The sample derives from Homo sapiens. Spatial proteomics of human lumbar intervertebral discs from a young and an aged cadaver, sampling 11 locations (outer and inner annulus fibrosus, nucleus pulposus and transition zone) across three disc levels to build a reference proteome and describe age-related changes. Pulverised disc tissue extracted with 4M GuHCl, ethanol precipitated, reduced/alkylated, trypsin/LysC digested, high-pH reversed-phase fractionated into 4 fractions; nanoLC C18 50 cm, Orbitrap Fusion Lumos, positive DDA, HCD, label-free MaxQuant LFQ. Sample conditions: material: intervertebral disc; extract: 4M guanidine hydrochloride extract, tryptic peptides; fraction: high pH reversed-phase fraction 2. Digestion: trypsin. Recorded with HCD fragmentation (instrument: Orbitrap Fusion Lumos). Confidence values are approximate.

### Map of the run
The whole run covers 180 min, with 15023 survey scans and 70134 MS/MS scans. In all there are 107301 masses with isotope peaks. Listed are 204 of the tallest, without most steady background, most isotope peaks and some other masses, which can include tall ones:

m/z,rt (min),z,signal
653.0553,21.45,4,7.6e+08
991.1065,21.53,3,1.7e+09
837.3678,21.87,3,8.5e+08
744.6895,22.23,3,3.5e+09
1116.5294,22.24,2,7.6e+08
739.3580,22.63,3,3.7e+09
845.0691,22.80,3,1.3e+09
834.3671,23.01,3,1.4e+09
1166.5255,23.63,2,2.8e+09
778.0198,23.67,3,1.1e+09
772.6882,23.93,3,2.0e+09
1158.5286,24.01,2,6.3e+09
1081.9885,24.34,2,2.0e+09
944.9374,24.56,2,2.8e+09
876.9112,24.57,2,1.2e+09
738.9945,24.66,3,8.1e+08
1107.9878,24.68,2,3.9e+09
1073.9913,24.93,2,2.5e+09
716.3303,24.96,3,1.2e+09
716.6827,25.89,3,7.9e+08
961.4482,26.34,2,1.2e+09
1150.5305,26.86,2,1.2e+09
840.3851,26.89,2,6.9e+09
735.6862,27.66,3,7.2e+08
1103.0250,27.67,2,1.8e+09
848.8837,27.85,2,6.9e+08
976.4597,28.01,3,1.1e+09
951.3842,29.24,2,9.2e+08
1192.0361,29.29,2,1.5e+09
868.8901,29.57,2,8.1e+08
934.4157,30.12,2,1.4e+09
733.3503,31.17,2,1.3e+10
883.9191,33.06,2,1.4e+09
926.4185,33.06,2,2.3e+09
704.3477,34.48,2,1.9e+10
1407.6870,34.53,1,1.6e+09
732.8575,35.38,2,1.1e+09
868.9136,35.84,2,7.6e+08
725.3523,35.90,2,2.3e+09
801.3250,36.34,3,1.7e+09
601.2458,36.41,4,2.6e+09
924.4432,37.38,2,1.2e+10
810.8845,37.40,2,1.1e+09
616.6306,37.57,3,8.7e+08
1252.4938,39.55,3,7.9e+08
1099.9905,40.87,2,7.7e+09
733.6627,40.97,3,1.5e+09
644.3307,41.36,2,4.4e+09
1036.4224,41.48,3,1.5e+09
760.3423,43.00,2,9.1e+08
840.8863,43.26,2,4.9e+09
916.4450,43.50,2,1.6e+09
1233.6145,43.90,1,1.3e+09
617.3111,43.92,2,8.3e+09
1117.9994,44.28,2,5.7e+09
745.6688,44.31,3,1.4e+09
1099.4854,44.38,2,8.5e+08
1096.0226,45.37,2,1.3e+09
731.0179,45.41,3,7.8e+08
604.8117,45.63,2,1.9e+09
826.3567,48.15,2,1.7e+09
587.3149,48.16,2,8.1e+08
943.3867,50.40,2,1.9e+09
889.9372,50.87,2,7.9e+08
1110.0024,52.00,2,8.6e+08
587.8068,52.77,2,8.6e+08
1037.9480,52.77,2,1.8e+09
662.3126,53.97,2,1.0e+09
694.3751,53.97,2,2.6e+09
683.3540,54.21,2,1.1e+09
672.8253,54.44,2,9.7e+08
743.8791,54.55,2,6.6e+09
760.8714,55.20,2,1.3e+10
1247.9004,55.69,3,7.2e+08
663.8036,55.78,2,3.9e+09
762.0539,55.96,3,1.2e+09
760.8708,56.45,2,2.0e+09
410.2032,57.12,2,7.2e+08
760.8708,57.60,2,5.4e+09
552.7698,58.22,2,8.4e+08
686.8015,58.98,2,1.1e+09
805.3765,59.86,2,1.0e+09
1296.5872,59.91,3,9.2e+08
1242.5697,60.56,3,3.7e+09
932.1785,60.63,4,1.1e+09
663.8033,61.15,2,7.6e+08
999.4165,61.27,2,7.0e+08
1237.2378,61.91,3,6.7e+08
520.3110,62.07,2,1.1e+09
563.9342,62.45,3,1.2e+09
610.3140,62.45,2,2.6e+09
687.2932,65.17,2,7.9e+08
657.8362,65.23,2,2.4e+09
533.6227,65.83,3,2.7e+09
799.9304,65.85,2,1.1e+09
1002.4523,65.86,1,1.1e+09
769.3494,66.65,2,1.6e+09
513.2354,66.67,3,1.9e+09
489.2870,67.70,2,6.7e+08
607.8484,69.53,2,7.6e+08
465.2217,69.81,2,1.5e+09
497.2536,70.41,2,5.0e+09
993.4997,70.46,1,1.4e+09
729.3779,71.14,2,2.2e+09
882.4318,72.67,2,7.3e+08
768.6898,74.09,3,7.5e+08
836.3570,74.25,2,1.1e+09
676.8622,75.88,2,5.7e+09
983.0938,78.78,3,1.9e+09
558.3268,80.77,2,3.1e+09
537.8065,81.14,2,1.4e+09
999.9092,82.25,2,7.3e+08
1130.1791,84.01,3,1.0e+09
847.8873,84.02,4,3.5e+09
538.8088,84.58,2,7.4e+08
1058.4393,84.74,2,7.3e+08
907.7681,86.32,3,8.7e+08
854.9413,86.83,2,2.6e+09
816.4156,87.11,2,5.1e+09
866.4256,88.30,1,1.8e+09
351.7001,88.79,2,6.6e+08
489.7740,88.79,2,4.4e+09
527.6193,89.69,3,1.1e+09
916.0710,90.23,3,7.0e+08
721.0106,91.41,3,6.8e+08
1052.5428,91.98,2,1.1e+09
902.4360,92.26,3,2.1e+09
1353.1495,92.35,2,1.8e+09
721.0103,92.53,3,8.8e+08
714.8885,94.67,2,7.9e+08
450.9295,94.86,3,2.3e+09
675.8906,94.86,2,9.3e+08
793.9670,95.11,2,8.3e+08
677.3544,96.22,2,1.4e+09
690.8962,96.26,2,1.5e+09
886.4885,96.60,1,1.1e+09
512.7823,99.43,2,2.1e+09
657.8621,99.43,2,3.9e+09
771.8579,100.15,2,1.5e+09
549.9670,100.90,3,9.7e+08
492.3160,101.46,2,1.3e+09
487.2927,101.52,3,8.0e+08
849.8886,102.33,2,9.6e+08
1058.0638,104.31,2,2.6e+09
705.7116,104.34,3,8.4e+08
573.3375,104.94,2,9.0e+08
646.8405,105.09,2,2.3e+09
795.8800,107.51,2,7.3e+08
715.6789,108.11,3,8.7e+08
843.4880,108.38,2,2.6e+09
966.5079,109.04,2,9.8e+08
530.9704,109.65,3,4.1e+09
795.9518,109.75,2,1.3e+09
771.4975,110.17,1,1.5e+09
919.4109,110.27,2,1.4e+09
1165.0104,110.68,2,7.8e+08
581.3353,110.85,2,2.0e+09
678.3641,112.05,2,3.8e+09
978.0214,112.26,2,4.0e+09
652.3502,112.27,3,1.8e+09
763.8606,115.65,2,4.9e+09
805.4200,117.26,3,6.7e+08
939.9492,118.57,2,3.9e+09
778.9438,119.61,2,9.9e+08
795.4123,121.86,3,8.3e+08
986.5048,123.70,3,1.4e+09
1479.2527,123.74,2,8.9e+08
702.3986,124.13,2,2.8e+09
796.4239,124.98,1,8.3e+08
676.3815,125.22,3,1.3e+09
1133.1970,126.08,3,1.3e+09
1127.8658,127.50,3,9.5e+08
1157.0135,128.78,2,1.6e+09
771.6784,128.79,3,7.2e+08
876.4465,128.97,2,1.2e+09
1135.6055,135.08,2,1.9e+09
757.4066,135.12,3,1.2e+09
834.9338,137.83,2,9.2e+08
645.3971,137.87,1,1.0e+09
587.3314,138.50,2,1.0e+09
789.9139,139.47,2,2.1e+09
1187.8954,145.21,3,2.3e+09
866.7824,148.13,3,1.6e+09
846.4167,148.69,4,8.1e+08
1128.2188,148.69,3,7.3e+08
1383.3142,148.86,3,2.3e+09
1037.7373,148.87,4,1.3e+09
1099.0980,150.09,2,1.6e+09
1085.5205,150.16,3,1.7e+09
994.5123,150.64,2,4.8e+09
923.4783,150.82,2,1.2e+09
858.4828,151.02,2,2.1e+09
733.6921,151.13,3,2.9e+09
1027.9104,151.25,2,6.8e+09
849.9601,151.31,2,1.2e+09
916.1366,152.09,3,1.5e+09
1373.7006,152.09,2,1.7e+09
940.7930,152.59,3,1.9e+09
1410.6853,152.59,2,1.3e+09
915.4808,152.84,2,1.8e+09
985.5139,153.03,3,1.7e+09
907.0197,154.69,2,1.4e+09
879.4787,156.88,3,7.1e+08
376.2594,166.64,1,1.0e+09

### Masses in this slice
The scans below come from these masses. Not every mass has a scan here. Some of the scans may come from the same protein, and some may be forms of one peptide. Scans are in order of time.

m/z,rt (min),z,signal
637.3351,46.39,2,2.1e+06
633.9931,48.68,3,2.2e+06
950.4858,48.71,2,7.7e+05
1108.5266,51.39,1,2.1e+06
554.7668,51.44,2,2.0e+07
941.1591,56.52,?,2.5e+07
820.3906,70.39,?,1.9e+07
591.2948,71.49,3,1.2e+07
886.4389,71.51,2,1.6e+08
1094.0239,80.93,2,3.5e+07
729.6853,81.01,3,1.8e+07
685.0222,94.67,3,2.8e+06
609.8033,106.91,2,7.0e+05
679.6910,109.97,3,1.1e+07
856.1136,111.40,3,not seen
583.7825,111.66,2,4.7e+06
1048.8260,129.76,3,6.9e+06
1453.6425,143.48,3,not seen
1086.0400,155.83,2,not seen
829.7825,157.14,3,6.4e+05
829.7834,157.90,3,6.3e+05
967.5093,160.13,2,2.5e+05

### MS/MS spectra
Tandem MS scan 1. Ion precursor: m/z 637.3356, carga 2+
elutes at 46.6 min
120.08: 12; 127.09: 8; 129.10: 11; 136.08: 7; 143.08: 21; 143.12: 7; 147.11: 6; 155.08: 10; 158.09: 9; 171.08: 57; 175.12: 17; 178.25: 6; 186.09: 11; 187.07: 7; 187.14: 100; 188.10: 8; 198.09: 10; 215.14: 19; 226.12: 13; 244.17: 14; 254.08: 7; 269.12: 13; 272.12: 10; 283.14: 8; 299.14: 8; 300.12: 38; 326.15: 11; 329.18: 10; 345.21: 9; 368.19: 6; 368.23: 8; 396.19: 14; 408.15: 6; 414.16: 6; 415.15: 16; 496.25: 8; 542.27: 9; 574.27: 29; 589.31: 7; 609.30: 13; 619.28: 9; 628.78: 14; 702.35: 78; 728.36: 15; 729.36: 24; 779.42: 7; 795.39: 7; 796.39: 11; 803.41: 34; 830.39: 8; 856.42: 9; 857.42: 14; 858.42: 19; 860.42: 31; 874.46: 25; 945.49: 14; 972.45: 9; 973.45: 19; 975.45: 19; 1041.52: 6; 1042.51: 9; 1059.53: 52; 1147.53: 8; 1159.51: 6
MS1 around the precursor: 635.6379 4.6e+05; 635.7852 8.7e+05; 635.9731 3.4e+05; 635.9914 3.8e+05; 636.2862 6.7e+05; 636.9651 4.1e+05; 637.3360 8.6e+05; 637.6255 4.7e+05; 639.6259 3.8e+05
Top hit: TINAATELDTPK
Confidence in the match: 0.99
Protein: Tenascin (TNC, P24821)
Matched peaks: 129.10 -> y1-H2O+, 147.11 -> y1+, 187.14 -> a2+, 215.14 -> b2+, 244.17 -> y2+, 329.18 -> b3+, 345.21 -> y3+, 803.41 -> y7+, 857.42 -> y8-NH3+, 874.46 -> y8+, 945.49 -> y9+, 1041.52 -> y10-H2O+, 1042.51 -> y10-NH3+, 1059.53 -> y10+

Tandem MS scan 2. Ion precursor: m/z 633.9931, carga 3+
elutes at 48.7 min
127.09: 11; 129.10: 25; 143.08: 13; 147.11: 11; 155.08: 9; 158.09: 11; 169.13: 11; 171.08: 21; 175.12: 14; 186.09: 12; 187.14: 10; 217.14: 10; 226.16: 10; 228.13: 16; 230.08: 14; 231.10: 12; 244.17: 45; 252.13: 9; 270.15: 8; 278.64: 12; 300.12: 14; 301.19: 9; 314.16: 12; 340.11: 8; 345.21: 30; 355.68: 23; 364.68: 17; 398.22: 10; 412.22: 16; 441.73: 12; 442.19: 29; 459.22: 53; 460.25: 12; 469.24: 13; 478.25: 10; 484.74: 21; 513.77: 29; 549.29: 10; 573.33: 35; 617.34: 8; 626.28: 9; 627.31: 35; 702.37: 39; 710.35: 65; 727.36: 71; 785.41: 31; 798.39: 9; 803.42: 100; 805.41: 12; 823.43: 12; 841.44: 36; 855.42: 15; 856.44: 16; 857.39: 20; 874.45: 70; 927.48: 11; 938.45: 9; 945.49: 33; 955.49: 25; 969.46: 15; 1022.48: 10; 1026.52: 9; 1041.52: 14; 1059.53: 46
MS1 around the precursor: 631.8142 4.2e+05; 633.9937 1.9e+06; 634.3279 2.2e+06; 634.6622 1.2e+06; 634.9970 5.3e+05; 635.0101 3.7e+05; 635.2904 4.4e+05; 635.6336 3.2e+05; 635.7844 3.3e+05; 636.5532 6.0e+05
Relative to scan 1, the neutral mass is about 626.30 Da heavier. Shared peaks include scan 1's y1+, y2+, y3+, y7+, y8+, y9+ and y10+. Moved by the same mass: scan 1's b2+ to 841.44 (b8+ here), b3+ to 955.49 (b9+ here).
Top hit: KESNPATINAATELDTPK
Confidence in the match: 0.99
Protein: Tenascin (TNC, P24821)
Matched peaks: 129.10 -> y1-H2O+, 143.08 -> int. AA, 147.11 -> y1+, 158.09 -> int. NA-CO, 186.09 -> int. NA, 226.16 -> y2-H2O+, 228.13 -> int. IN, 231.10 -> int. TE, 244.17 -> y2+, 252.13 -> int. PAT-H2O, 270.15 -> int. PAT, 278.64 -> b5++, 314.16 -> b6++, 345.21 -> y3+, 355.68 -> b7-H2O++, 364.68 -> b7++, 412.22 -> b8-H2O++, 442.19 -> b4-NH3+, 459.22 -> b4+, 460.25 -> y4+, 469.24 -> b9-H2O++, 478.25 -> b9++, 513.77 -> b10++, 549.29 -> b11++, 573.33 -> y5+, 627.31 -> b6+, 702.37 -> y6+, 710.35 -> b7-H2O+, 785.41 -> y7-H2O+, 803.42 -> y7+, 823.43 -> b8-H2O+, 841.44 -> b8+, 856.44 -> y8-H2O+, 874.45 -> y8+, 927.48 -> y9-H2O+, 938.45 -> b9-NH3+, 945.49 -> y9+, 955.49 -> b9+, 1026.52 -> b10+, 1041.52 -> y10-H2O+, 1059.53 -> y10+

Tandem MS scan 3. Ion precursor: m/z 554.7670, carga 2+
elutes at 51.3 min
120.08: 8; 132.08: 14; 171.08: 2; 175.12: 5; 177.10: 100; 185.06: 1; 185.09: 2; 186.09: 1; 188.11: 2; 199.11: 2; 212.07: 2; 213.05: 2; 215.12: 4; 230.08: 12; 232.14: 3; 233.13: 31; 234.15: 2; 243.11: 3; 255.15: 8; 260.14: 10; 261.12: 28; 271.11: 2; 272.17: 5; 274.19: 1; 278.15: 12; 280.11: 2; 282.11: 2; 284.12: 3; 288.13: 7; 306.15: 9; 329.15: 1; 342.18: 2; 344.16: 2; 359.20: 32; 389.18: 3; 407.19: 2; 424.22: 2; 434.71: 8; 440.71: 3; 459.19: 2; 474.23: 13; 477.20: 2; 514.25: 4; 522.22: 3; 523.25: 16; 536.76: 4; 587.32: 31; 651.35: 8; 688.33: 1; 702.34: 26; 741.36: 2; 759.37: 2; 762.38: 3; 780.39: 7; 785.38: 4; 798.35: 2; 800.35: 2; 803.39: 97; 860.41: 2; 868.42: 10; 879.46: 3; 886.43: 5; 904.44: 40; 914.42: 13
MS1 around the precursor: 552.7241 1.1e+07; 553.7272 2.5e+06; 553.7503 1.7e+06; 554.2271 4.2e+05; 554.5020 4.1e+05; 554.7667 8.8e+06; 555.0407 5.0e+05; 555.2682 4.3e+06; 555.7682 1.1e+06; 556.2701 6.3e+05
Top hit: (+57.02)-FTTDLDSPR
Confidence in the match: 0.85
Protein: Tenascin (TNC, P24821)
Matched peaks: 120.08 -> imm. F, 175.12 -> y1+, 177.10 -> a1+, 185.09 -> int. SP, 255.15 -> y2-NH3+, 272.17 -> y2+, 278.15 -> a2+, 288.13 -> b2-H2O+, 306.15 -> b2+, 342.18 -> y3-NH3+, 359.20 -> y3+, 389.18 -> b3-H2O+, 407.19 -> b3+, 474.23 -> y4+, 522.22 -> b4+, 587.32 -> y5+, 702.34 -> y6+, 785.38 -> y7-H2O+, 803.39 -> y7+, 886.43 -> y8-H2O+, 904.44 -> y8+

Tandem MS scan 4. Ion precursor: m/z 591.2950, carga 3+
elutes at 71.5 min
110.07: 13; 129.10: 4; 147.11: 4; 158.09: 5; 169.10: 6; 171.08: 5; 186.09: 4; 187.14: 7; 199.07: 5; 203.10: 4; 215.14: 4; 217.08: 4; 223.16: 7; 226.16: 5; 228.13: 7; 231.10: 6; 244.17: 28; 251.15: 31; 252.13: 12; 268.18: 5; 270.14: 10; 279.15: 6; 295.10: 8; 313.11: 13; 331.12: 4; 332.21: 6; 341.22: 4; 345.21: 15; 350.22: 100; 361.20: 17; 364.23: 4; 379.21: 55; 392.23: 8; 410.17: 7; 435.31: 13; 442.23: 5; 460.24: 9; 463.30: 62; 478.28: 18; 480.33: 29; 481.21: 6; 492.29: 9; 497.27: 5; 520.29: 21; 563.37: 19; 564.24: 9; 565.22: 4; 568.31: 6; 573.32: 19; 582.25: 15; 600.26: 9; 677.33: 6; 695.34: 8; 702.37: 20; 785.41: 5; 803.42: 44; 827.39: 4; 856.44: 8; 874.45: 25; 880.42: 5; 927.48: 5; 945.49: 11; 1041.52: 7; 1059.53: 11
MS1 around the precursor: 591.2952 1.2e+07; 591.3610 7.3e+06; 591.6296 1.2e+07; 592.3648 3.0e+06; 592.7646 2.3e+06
Compared with scan 2, the neutral mass is about 128.09 Da lighter. Shared peaks include that scan's y3+, y4+, y5+, y6+, y7+, y8+, y9+ and y10+. Shifted by that mass: scan 2's b4+ to 331.12 (b3+ here), b9+ to 827.39 (b8+ here).
Top hit: ESNPATINAATELDTPK
Confidence in the match: 0.99
Protein: Tenascin (TNC, P24821)
Matched peaks: 129.10 -> y1-H2O+, 147.11 -> y1+, 199.07 -> b2-H2O+, 217.08 -> b2+, 226.16 -> y2-H2O+, 244.17 -> y2+, 252.13 -> int. PAT-H2O, 270.14 -> int. PAT, 313.11 -> b3-H2O+, 331.12 -> b3+, 345.21 -> y3+, 410.17 -> b4-H2O+, 442.23 -> y4-H2O+, 460.24 -> y4+, 481.21 -> b5-H2O+, 497.27 -> int. PATIN, 568.31 -> int. PATINA, 573.32 -> y5+, 582.25 -> b6-H2O+, 600.26 -> b6+, 695.34 -> b7-H2O+, 702.37 -> y6+, 785.41 -> y7-H2O+, 803.42 -> y7+, 827.39 -> b8+, 856.44 -> y8-H2O+, 874.45 -> y8+, 880.42 -> b9-H2O+, 927.48 -> y9-H2O+, 945.49 -> y9+, 1041.52 -> y10-H2O+, 1059.53 -> y10+

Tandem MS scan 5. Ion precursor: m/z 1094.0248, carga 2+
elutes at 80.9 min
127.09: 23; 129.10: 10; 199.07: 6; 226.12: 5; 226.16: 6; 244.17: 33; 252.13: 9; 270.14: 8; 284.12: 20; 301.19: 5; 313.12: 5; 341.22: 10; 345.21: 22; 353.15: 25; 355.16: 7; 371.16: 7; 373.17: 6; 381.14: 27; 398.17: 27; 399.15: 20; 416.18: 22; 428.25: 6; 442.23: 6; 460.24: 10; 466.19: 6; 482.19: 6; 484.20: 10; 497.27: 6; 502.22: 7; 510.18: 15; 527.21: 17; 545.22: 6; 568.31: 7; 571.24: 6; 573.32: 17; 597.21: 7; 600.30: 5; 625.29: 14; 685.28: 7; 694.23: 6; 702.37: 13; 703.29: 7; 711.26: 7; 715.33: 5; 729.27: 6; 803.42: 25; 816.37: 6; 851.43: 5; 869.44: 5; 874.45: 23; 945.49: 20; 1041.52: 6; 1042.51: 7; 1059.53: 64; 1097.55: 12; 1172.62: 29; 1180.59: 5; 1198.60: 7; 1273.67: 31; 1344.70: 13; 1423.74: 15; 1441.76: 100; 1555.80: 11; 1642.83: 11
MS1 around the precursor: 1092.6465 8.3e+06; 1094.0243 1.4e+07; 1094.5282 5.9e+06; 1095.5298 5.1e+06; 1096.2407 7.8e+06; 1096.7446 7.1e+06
Compared with scan 2, the neutral mass is about 287.08 Da heavier. Shared peaks include that scan's y3+, y4+, y5+, y6+, y7+, y8+, y9+ and y10+.
Top hit: EDK(+43.01)ESNPATINAATELDTPK
Confidence in the match: 0.90
Protein: Tenascin (TNC, P24821)
Matched peaks: 129.10 -> y1-H2O+, 226.16 -> y2-H2O+, 244.17 -> y2+, 252.13 -> int. PAT-H2O, 270.14 -> int. PAT, 345.21 -> y3+, 373.17 -> int. AATE, 398.17 -> b3-H2O+, 399.15 -> b3-NH3+, 416.18 -> b3+, 442.23 -> y4-H2O+, 460.24 -> y4+, 497.27 -> int. PATIN, 527.21 -> b4-H2O+, 545.22 -> b4+, 568.31 -> int. PATINA, 573.32 -> y5+, 702.37 -> y6+, 729.27 -> b6-NH3+, 803.42 -> y7+, 874.45 -> y8+, 945.49 -> y9+, 1041.52 -> y10-H2O+, 1042.51 -> y10-NH3+, 1059.53 -> y10+, 1172.62 -> y11+, 1273.67 -> y12+, 1344.70 -> y13+, 1423.74 -> y14-H2O+, 1441.76 -> y14+, 1555.80 -> y15+, 1642.83 -> y16+

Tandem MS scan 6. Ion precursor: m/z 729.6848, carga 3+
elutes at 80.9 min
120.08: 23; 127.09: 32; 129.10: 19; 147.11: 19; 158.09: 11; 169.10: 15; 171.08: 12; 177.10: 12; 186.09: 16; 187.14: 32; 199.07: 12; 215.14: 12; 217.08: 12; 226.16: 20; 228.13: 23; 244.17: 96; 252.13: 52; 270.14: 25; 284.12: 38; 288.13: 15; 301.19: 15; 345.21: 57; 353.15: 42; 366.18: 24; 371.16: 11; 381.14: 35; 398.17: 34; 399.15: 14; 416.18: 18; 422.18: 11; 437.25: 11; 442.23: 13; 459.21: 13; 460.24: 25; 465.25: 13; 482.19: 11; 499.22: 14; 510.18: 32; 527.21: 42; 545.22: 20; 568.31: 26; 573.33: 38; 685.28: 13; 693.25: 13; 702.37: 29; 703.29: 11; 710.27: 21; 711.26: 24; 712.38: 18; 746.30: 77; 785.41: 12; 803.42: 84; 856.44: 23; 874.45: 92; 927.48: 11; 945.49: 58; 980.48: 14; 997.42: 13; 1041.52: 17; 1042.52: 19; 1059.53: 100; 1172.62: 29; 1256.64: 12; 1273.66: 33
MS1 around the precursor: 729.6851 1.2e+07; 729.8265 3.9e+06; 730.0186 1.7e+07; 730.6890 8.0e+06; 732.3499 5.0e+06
The same neutral mass as scan 5, at another charge and at about the same time. Shared peaks include scan 5's y5+, y6+, y7+, y8+, y9+, y10+, y11+ and y12+.
Top hit: EDK(+43.01)ESNPATINAATELDTPK
Confidence in the match: 0.55
Next best: (+43.01)-EDKESNPATINAATELDTPK (0.35)
Localization is not certain.
Protein: Tenascin (TNC, P24821)
Matched peaks, taking the likeliest candidate: 129.10 -> y1-H2O+, 147.11 -> y1+, 158.09 -> int. NA-CO, 169.10 -> int. PA, 186.09 -> int. NA, 187.14 -> int. TI-CO, 215.14 -> int. TI, 217.08 -> a2+, 226.16 -> y2-H2O+, 228.13 -> int. IN, 244.17 -> y2+, 252.13 -> int. PAT-H2O, 270.14 -> int. PAT, 345.21 -> y3+, 398.17 -> b3-H2O+, 399.15 -> b3-NH3+, 416.18 -> b3+, 422.18 -> b7++, 442.23 -> y4-H2O+, 459.21 -> int. TELD, 460.24 -> y4+, 499.22 -> b9-H2O++, 527.21 -> b4-H2O+, 545.22 -> b4+, 568.31 -> int. PATINA, 573.33 -> y5+, 702.37 -> y6+, 712.38 -> y14-H2O++, 746.30 -> b6+, 785.41 -> y7-H2O+, 803.42 -> y7+, 856.44 -> y8-H2O+, 874.45 -> y8+, 927.48 -> y9-H2O+, 945.49 -> y9+, 997.42 -> b9-H2O+, 1041.52 -> y10-H2O+, 1059.53 -> y10+, 1172.62 -> y11+, 1256.64 -> y12-NH3+, 1273.66 -> y12+

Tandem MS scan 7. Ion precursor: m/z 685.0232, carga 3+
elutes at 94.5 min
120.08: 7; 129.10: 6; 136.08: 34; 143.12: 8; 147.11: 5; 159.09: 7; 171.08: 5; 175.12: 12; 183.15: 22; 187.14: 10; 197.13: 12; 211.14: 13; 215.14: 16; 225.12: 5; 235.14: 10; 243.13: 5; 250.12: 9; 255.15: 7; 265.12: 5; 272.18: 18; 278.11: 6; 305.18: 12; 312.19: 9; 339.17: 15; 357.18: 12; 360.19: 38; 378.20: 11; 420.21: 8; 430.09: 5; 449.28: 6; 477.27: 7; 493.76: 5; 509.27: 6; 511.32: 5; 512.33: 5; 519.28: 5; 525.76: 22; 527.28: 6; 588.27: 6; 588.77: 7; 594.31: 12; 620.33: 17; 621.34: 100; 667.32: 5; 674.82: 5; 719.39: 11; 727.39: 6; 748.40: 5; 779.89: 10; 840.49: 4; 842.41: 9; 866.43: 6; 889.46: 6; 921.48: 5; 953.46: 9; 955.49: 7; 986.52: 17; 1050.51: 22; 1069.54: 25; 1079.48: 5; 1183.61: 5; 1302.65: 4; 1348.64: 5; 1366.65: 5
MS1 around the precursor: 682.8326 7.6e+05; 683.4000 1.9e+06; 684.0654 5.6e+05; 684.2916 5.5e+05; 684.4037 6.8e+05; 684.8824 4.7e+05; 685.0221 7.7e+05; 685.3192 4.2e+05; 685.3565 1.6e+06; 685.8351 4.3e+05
Top hit: ITYVPITGGTPSM(+15.99)VTVDGTK
Confidence in the match: 0.99
Protein: Tenascin (TNC, P24821)
Matched peaks: 129.10 -> y1-H2O+, 136.08 -> imm. Y, 147.11 -> y1+, 187.14 -> a2+, 197.13 -> b2-H2O+, 215.14 -> b2+, 305.18 -> y3+, 312.19 -> int. PIT, 360.19 -> b3-H2O+, 378.20 -> b3+, 420.21 -> y4+, 449.28 -> a4+, 477.27 -> b4+, 493.76 -> y10-CH4SO++, 519.28 -> y5+, 525.76 -> y10++, 527.28 -> int. PITGGT, 620.33 -> y6+, 674.82 -> y14-H2O++, 719.39 -> y7+, 779.89 -> y16-H2O++, 866.43 -> y8+, 889.46 -> y9-CH4SO+, 953.46 -> y9+, 986.52 -> y10-CH4SO+, 1050.51 -> y10+, 1302.65 -> y14-CH4SO+, 1348.64 -> y14-H2O+, 1366.65 -> y14+

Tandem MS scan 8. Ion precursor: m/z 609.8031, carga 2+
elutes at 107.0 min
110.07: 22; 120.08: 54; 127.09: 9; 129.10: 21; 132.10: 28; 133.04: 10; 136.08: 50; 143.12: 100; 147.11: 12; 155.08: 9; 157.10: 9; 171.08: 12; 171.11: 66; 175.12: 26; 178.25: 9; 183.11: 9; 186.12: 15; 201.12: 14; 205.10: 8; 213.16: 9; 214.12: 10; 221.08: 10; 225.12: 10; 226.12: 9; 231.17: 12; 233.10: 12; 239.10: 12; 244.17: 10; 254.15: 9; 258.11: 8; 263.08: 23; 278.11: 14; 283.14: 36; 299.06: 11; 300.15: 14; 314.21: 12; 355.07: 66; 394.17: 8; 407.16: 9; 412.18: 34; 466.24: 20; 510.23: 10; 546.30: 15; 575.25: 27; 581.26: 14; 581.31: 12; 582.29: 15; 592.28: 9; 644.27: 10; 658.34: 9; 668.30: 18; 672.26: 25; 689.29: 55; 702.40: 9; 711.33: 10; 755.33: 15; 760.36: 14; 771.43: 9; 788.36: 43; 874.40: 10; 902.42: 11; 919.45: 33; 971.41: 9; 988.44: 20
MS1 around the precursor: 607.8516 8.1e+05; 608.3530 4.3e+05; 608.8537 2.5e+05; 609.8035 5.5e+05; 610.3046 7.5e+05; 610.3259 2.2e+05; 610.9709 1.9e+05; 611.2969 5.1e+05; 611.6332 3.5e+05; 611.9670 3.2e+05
Top hit: GLEPGQEYNVL
Confidence in the match: 0.99
Protein: Tenascin (TNC, P24821)
Matched peaks: 132.10 -> y1+, 136.08 -> imm. Y, 143.12 -> a2+, 171.11 -> b2+, 213.16 -> y2-H2O+, 231.17 -> y2+, 283.14 -> int. PGQ, 300.15 -> b3+, 407.16 -> int. EYN, 412.18 -> int. EPGQ, 575.25 -> int. PGQEY, 582.29 -> b6+, 689.29 -> int. PGQEYN, 711.33 -> b7+, 874.40 -> b8+, 902.42 -> y8-NH3+, 919.45 -> y8+, 971.41 -> b9-NH3+, 988.44 -> b9+

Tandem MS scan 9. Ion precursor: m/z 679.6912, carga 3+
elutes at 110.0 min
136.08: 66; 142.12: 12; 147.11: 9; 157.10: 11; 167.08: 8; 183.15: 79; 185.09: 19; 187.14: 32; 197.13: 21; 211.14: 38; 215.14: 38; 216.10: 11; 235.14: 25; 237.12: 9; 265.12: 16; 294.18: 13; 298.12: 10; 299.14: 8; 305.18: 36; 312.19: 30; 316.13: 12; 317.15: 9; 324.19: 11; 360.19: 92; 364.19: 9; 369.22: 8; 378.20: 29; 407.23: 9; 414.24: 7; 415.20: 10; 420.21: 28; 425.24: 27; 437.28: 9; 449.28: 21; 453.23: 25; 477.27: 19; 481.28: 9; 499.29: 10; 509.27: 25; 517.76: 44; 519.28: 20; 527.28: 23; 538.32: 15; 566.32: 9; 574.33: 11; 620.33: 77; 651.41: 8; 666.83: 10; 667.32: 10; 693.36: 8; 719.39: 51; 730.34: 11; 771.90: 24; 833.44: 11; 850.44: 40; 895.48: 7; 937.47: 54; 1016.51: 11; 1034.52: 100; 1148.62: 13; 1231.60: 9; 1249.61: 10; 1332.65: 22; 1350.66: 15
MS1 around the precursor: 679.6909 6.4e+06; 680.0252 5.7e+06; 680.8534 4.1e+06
Compared with scan 7, this peptide measures about 16.00 Da lighter. Shared peaks include that scan's b3+, b4+, y1+, y3+, y4+, y5+, y6+ and y7+. Shifted by that mass, divided by the ion's charge: that scan's y8+ to 850.44, y9+ to 937.47, y10+ to 1034.52, y10++ to 517.76, y14+ to 1350.66.
Top hit: ITYVPITGGTPSMVTVDGTK
Confidence in the match: 0.99
Protein: Tenascin (TNC, P24821)
Matched peaks: 136.08 -> imm. Y, 147.11 -> y1+, 157.10 -> int. PS-CO, 167.08 -> int. PS-H2O, 183.15 -> int. PI-CO, 185.09 -> int. PS, 187.14 -> a2+, 197.13 -> b2-H2O+, 211.14 -> int. PI, 215.14 -> b2+, 216.10 -> int. TGG, 237.12 -> int. TY-CO, 265.12 -> int. TY, 294.18 -> int. PIT-H2O, 298.12 -> int. PSM-H2O, 305.18 -> y3+, 312.19 -> int. PIT, 316.13 -> int. PSM, 317.15 -> int. TGGT, 360.19 -> b3-H2O+, 364.19 -> int. TYV, 369.22 -> int. PITG, 378.20 -> b3+, 415.20 -> int. PSMV, 420.21 -> y4+, 449.28 -> a4+, 477.27 -> b4+, 517.76 -> y10++, 519.28 -> y5+, 527.28 -> int. PITGGT, 574.33 -> b5+, 620.33 -> y6+, 666.83 -> y14-H2O++, 667.32 -> y14-NH3++, 719.39 -> y7+, 771.90 -> y16-H2O++, 850.44 -> y8+, 937.47 -> y9+, 1016.51 -> y10-H2O+, 1034.52 -> y10+, 1231.60 -> y13-H2O+, 1249.61 -> y13+, 1332.65 -> y14-H2O+, 1350.66 -> y14+

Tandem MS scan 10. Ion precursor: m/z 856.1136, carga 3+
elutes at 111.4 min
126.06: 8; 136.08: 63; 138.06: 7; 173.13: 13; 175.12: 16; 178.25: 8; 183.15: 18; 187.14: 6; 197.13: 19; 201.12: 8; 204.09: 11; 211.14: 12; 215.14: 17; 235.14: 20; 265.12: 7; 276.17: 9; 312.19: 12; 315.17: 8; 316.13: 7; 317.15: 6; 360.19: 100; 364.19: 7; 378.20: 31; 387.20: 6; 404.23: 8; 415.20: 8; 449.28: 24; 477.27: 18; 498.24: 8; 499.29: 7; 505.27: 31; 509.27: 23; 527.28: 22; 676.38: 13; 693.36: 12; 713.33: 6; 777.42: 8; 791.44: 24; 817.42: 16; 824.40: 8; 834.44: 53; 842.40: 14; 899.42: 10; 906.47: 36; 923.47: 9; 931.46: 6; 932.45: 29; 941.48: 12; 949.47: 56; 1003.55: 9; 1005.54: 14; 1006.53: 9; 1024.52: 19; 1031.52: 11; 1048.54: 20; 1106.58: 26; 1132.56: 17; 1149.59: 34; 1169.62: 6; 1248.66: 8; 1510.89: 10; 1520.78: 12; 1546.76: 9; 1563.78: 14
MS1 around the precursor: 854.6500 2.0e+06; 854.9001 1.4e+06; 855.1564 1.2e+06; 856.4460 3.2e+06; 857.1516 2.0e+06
Relative to scan 9, this peptide measures about 529.27 Da heavier. The peaks in common include scan 9's b2+, b3+ and b4+. Moved by the same mass: that scan's y1+ to 676.38 (y5+ here), y3+ to 834.44 (y7+ here), y4+ to 949.47 (y8+ here), y5+ to 1048.54 (y9+ here), y6+ to 1149.59 (y10+ here).
Top hit: ITYVPITGGTPSMVTVDGTK(+43.01)TQTR
Confidence in the match: 0.90
Protein: Tenascin (TNC, P24821)
Matched peaks: 136.08 -> imm. Y, 173.13 -> int. VT-CO, 175.12 -> y1+, 183.15 -> int. PI-CO, 187.14 -> a2+, 197.13 -> b2-H2O+, 201.12 -> int. VT, 211.14 -> int. PI, 215.14 -> b2+, 265.12 -> int. TY, 276.17 -> y2+, 312.19 -> int. PIT, 316.13 -> int. PSM, 317.15 -> int. TGGT, 360.19 -> b3-H2O+, 364.19 -> int. TYV, 378.20 -> b3+, 404.23 -> y3+, 415.20 -> int. PSMV, 449.28 -> a4+, 477.27 -> b4+, 505.27 -> y4+, 527.28 -> int. PITGGT, 676.38 -> y5+, 777.42 -> y6+, 817.42 -> y7-NH3+, 824.40 -> y15-NH3++, 834.44 -> y7+, 931.46 -> y8-H2O+, 932.45 -> y8-NH3+, 949.47 -> y8+, 1003.55 -> b10+, 1048.54 -> y9+, 1132.56 -> y10-NH3+, 1149.59 -> y10+, 1169.62 -> b12-H2O+, 1248.66 -> y11+, 1546.76 -> y14-NH3+, 1563.78 -> y14+

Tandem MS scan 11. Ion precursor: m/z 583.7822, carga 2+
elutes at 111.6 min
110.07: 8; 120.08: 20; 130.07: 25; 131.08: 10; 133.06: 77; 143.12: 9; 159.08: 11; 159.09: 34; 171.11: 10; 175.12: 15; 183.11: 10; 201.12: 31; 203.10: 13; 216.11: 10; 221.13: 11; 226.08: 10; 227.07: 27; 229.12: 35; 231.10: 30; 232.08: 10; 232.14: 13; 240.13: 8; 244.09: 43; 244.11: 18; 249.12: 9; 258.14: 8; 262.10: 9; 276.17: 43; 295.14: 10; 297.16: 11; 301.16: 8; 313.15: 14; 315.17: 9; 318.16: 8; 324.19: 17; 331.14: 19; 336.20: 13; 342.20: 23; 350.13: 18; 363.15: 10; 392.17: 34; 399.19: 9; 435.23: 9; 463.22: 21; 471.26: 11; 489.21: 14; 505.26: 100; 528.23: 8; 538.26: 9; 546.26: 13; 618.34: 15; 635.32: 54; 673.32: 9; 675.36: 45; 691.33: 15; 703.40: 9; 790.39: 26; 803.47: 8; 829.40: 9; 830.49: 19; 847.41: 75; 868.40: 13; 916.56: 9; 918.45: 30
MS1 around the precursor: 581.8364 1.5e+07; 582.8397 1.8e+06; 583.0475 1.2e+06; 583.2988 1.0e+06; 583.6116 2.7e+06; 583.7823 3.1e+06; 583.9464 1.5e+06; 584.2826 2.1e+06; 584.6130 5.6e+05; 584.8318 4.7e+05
Top hit: EVIFSDITEN
Confidence in the match: 0.99
Protein: Tenascin (TNC, P24821)
Matched peaks: 120.08 -> imm. F, 133.06 -> y1+, 201.12 -> a2+, 229.12 -> b2+, 244.09 -> y2-H2O+, 262.10 -> y2+, 324.19 -> b3-H2O+, 342.20 -> b3+, 350.13 -> int. FSD, 363.15 -> y3+, 463.22 -> int. IFSD, 471.26 -> b4-H2O+, 673.32 -> b6-H2O+, 691.33 -> b6+

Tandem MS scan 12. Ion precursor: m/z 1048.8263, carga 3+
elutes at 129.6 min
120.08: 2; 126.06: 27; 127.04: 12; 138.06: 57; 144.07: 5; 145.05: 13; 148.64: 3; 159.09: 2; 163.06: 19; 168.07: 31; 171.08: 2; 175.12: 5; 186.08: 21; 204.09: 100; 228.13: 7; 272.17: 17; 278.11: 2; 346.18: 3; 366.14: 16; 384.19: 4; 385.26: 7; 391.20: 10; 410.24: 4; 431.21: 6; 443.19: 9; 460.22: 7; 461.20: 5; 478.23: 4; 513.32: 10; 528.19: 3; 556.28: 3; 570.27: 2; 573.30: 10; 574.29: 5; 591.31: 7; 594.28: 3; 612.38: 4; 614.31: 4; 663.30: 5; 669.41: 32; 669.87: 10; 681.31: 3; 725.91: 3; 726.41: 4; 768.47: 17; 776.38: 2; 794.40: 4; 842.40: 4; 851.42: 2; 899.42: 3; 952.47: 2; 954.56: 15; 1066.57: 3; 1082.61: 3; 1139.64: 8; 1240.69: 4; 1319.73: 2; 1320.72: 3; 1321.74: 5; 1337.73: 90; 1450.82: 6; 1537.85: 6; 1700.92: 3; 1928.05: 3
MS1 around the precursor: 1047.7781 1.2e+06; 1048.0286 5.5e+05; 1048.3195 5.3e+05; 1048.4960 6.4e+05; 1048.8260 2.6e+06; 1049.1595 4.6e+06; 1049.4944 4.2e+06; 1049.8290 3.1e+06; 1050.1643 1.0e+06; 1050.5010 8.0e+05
Top hit: none found

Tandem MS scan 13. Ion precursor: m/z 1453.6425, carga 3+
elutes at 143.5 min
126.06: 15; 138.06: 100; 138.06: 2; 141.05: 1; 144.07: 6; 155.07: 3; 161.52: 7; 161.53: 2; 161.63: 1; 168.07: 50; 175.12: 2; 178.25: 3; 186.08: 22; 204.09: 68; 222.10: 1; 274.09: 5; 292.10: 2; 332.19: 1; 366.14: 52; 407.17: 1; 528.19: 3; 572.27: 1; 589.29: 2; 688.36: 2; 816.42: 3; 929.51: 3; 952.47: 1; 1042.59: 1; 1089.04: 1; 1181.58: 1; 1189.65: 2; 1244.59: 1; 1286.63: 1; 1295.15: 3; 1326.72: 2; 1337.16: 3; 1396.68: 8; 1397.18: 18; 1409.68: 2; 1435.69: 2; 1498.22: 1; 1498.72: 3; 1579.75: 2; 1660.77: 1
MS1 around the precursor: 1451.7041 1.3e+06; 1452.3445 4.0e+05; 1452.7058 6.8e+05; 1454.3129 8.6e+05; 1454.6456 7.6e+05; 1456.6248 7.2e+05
Top hit: LNWTAADQAYEHFIIQVQEANK carrying about 1769 Da of N-glycan of unsettled composition, taking the precursor as the M+1 isotope peak
Confidence in the match: 0.90
Protein: Tenascin (TNC, P24821)
Matched peaks: 138.06 -> HexNAc fragment oxonium, 144.07 -> HexNAc fragment oxonium, 168.07 -> HexNAc-2H2O oxonium, 186.08 -> HexNAc-H2O oxonium, 204.09 -> HexNAc oxonium, 332.19 -> y3+, 366.14 -> HexHexNAc oxonium, 528.19 -> Hex2HexNAc oxonium, 589.29 -> y5+, 688.36 -> y6+, 816.42 -> y7+, 929.51 -> y8+, 1042.59 -> y9+, 1181.58 -> y20++, 1189.65 -> y10+, 1295.15 -> Y0++, 1326.72 -> y11+, 1396.68 -> Y1++, 1397.18 -> Y1++ isotope, 1498.22 -> Y2++, 1498.72 -> Y2++ isotope, 1660.77 -> b14+

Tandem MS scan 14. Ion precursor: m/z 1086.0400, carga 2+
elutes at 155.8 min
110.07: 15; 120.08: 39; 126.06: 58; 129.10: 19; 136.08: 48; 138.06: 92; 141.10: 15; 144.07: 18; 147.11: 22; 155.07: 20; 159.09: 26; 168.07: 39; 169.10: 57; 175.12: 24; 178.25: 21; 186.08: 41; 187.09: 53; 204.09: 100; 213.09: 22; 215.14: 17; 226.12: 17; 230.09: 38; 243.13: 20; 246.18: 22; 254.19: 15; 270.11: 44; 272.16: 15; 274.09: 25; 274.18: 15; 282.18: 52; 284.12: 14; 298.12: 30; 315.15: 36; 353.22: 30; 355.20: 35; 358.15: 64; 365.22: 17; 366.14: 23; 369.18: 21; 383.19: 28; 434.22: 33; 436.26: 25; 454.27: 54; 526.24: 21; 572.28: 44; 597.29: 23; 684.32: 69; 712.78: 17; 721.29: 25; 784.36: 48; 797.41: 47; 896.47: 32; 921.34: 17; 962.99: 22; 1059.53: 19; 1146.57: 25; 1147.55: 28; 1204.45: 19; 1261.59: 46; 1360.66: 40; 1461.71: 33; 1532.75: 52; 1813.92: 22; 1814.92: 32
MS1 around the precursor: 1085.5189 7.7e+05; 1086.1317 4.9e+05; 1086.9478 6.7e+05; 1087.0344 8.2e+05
Top hit: (+43.01)-WQPAIATVDSYVISYTGEK
Confidence in the match: 0.90
Protein: Tenascin (TNC, P24821)
Matched peaks: 129.10 -> y1-H2O+, 136.08 -> imm. Y, 147.11 -> y1+, 159.09 -> imm. W, 230.09 -> b1+, 272.16 -> int. ATV, 282.18 -> int. PAI, 353.22 -> int. PAIA, 358.15 -> b2+, 434.22 -> y4+, 454.27 -> int. PAIAT, 526.24 -> b4+, 597.29 -> y5+, 684.32 -> y6+, 797.41 -> y7+, 896.47 -> y8+, 1059.53 -> y9+, 1146.57 -> y10+, 1261.59 -> y11+, 1360.66 -> y12+, 1461.71 -> y13+, 1532.75 -> y14+, 1813.92 -> y17+, 1814.92 -> y17+ isotope

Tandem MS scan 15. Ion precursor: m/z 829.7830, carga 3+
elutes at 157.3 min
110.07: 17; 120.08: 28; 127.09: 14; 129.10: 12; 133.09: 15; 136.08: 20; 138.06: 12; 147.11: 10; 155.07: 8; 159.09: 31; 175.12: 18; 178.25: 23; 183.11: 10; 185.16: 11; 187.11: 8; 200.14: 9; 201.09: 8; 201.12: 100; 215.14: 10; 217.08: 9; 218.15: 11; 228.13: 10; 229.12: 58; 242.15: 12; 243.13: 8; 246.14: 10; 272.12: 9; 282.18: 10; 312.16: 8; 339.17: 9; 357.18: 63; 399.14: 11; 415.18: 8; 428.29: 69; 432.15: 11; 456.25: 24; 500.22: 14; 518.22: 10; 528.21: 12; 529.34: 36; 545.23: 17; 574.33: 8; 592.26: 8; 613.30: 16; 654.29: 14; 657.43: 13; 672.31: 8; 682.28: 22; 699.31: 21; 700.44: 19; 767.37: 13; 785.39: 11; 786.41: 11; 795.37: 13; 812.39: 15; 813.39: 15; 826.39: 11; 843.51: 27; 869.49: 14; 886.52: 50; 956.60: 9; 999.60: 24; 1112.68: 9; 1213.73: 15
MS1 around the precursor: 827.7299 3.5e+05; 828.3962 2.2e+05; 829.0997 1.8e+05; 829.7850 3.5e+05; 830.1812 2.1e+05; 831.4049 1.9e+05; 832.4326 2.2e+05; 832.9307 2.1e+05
Top hit: DLQVSETAETSLTLLWK(+43.01)TPLAK
Confidence in the match: 0.90
Protein: Tenascin (TNC, P24821)
Matched peaks: 129.10 -> y1-H2O+, 147.11 -> y1+, 159.09 -> imm. W, 187.11 -> int. VS, 200.14 -> y2-H2O+, 201.09 -> int. AE, 201.12 -> a2+, 215.14 -> int. LT, 217.08 -> int. SE, 218.15 -> y2+, 228.13 -> int. QV, 229.12 -> b2+, 242.15 -> int. LQ, 282.18 -> int. PLA, 339.17 -> b3-H2O+, 357.18 -> b3+, 428.29 -> y4+, 456.25 -> b4+, 529.34 -> y5+, 700.44 -> y6+, 826.39 -> b8-H2O+, 869.49 -> y7-NH3+, 886.52 -> y7+, 999.60 -> y8+, 1112.68 -> y9+, 1213.73 -> y10+

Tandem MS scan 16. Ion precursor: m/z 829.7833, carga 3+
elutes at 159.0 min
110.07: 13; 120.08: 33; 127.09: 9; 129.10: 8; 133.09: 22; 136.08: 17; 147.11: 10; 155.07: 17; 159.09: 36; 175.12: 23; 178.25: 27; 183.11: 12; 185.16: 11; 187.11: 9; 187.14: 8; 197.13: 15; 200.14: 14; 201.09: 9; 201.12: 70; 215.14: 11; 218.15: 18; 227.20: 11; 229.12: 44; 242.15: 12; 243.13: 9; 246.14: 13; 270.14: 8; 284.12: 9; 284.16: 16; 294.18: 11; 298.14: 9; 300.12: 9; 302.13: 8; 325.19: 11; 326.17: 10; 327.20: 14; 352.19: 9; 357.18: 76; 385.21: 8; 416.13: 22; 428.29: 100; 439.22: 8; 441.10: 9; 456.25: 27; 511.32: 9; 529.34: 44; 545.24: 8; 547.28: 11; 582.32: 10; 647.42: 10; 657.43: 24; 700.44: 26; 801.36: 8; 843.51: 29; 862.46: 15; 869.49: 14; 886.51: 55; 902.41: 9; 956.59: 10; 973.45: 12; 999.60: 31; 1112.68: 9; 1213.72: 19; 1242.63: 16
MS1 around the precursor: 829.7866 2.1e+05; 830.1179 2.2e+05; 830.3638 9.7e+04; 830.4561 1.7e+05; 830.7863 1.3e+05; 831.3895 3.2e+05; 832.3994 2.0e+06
Same precursor as scan 15, but 2 min later. The peaks in common include that scan's y2+, y4+, y5+, y6+, y7+, y8+, y9+ and y10+.
Top hit: DLQVSETAETSLTLLWK(+43.01)TPLAK
Confidence in the match: 0.90
Protein: Tenascin (TNC, P24821)
Matched peaks: 129.10 -> y1-H2O+, 147.11 -> y1+, 159.09 -> imm. W, 187.11 -> int. VS, 187.14 -> int. LT-CO, 197.13 -> int. LT-H2O, 200.14 -> y2-H2O+, 201.09 -> int. AE, 201.12 -> a2+, 215.14 -> int. LT, 218.15 -> y2+, 229.12 -> b2+, 242.15 -> int. LQ, 284.12 -> int. ETA-H2O, 302.13 -> int. ETA, 357.18 -> b3+, 428.29 -> y4+, 439.22 -> b4-NH3+, 456.25 -> b4+, 511.32 -> y5-H2O+, 529.34 -> y5+, 700.44 -> y6+, 869.49 -> y7-NH3+, 886.51 -> y7+, 973.45 -> b9+, 999.60 -> y8+, 1112.68 -> y9+, 1213.72 -> y10+

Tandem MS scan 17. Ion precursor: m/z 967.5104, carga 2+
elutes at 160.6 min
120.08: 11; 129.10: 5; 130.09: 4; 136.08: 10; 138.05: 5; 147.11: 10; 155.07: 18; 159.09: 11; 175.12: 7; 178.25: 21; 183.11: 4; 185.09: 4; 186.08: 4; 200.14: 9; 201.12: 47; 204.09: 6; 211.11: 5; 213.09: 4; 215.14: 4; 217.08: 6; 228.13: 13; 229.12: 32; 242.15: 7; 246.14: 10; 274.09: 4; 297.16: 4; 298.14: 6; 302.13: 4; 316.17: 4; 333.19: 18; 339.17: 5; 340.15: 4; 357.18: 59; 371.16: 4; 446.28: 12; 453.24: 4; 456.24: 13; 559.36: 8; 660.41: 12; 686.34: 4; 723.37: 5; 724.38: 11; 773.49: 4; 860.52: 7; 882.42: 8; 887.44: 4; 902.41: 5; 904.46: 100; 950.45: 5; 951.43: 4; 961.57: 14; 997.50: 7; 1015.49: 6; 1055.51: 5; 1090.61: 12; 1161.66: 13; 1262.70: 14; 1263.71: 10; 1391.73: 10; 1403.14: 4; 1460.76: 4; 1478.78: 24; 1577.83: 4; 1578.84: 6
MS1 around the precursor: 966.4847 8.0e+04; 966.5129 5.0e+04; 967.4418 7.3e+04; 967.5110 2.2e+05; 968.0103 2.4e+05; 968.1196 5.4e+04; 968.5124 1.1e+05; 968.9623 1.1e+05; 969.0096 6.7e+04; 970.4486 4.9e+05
Relative to scan 15, this peptide measures about 553.32 Da lighter. Shared peaks include that scan's b2+, b3+, b4+ and y1+. Moved by the same mass: that scan's y7+ to 333.19 (y2+ here), y8+ to 446.28 (y3+ here), y9+ to 559.36 (y4+ here), y10+ to 660.41 (y5+ here).
Top hit: DLQVSETAETSLTLLWK
Confidence in the match: 0.99
Protein: Tenascin (TNC, P24821)
Matched peaks: 129.10 -> y1-H2O+, 130.09 -> y1-NH3+, 147.11 -> y1+, 159.09 -> imm. W, 200.14 -> int. QV-CO, 201.12 -> a2+, 211.11 -> b2-H2O+, 215.14 -> int. LT, 217.08 -> int. SE, 228.13 -> int. QV, 229.12 -> b2+, 242.15 -> int. LQ, 302.13 -> int. ETA, 316.17 -> y2-NH3+, 333.19 -> y2+, 339.17 -> b3-H2O+, 340.15 -> b3-NH3+, 357.18 -> b3+, 446.28 -> y3+, 456.24 -> b4+, 559.36 -> y4+, 660.41 -> y5+, 773.49 -> y6+, 860.52 -> y7+, 961.57 -> y8+, 1090.61 -> y9+, 1161.66 -> y10+, 1262.70 -> y11+, 1391.73 -> y12+, 1460.76 -> y13-H2O+, 1478.78 -> y13+, 1577.83 -> y14+, 1578.84 -> y14+ isotope

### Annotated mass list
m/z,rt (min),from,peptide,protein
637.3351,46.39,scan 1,TINAATELDTPK,TNC
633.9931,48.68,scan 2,KESNPATINAATELDTPK,TNC
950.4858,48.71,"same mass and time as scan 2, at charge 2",KESNPATINAATELDTPK,TNC
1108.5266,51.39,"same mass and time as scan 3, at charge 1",(+57.02)-FTTDLDSPR,TNC
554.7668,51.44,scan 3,(+57.02)-FTTDLDSPR,TNC
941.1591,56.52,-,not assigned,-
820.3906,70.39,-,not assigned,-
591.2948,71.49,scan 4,ESNPATINAATELDTPK,TNC
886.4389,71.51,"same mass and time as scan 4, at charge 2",ESNPATINAATELDTPK,TNC
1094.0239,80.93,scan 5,EDK(+43.01)ESNPATINAATELDTPK,TNC
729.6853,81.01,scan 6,EDK(+43.01)ESNPATINAATELDTPK (site uncertain),TNC
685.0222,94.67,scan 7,ITYVPITGGTPSM(+15.99)VTVDGTK,TNC
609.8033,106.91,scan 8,GLEPGQEYNVL,TNC
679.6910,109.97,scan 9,ITYVPITGGTPSMVTVDGTK,TNC
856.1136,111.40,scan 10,ITYVPITGGTPSMVTVDGTK(+43.01)TQTR,TNC
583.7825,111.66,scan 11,EVIFSDITEN,TNC
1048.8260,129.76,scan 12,not assigned,-
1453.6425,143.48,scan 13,"LNWTAADQAYEHFIIQVQEANK plus an N-glycan near 1769 Da; its composition is open, taking the precursor as the M+1 isotope peak",TNC
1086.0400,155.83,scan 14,(+43.01)-WQPAIATVDSYVISYTGEK,TNC
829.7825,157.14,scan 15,DLQVSETAETSLTLLWK(+43.01)TPLAK,TNC
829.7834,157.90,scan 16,DLQVSETAETSLTLLWK(+43.01)TPLAK,TNC
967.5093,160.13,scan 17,DLQVSETAETSLTLLWK,TNC

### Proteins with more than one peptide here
- Scans 1, 2, 3, 4, 5, 6, 7, 8, 9, 10, 11, 13, 14, 15, 16 and 17: 13 peptides of Tenascin (TNC, P24821). These scans cover residues 970-1011, 1042-1052, 1092-1113, 1715-1724, 1742-1765, 1819-1837 and 1883-1891 of its 2201 residues.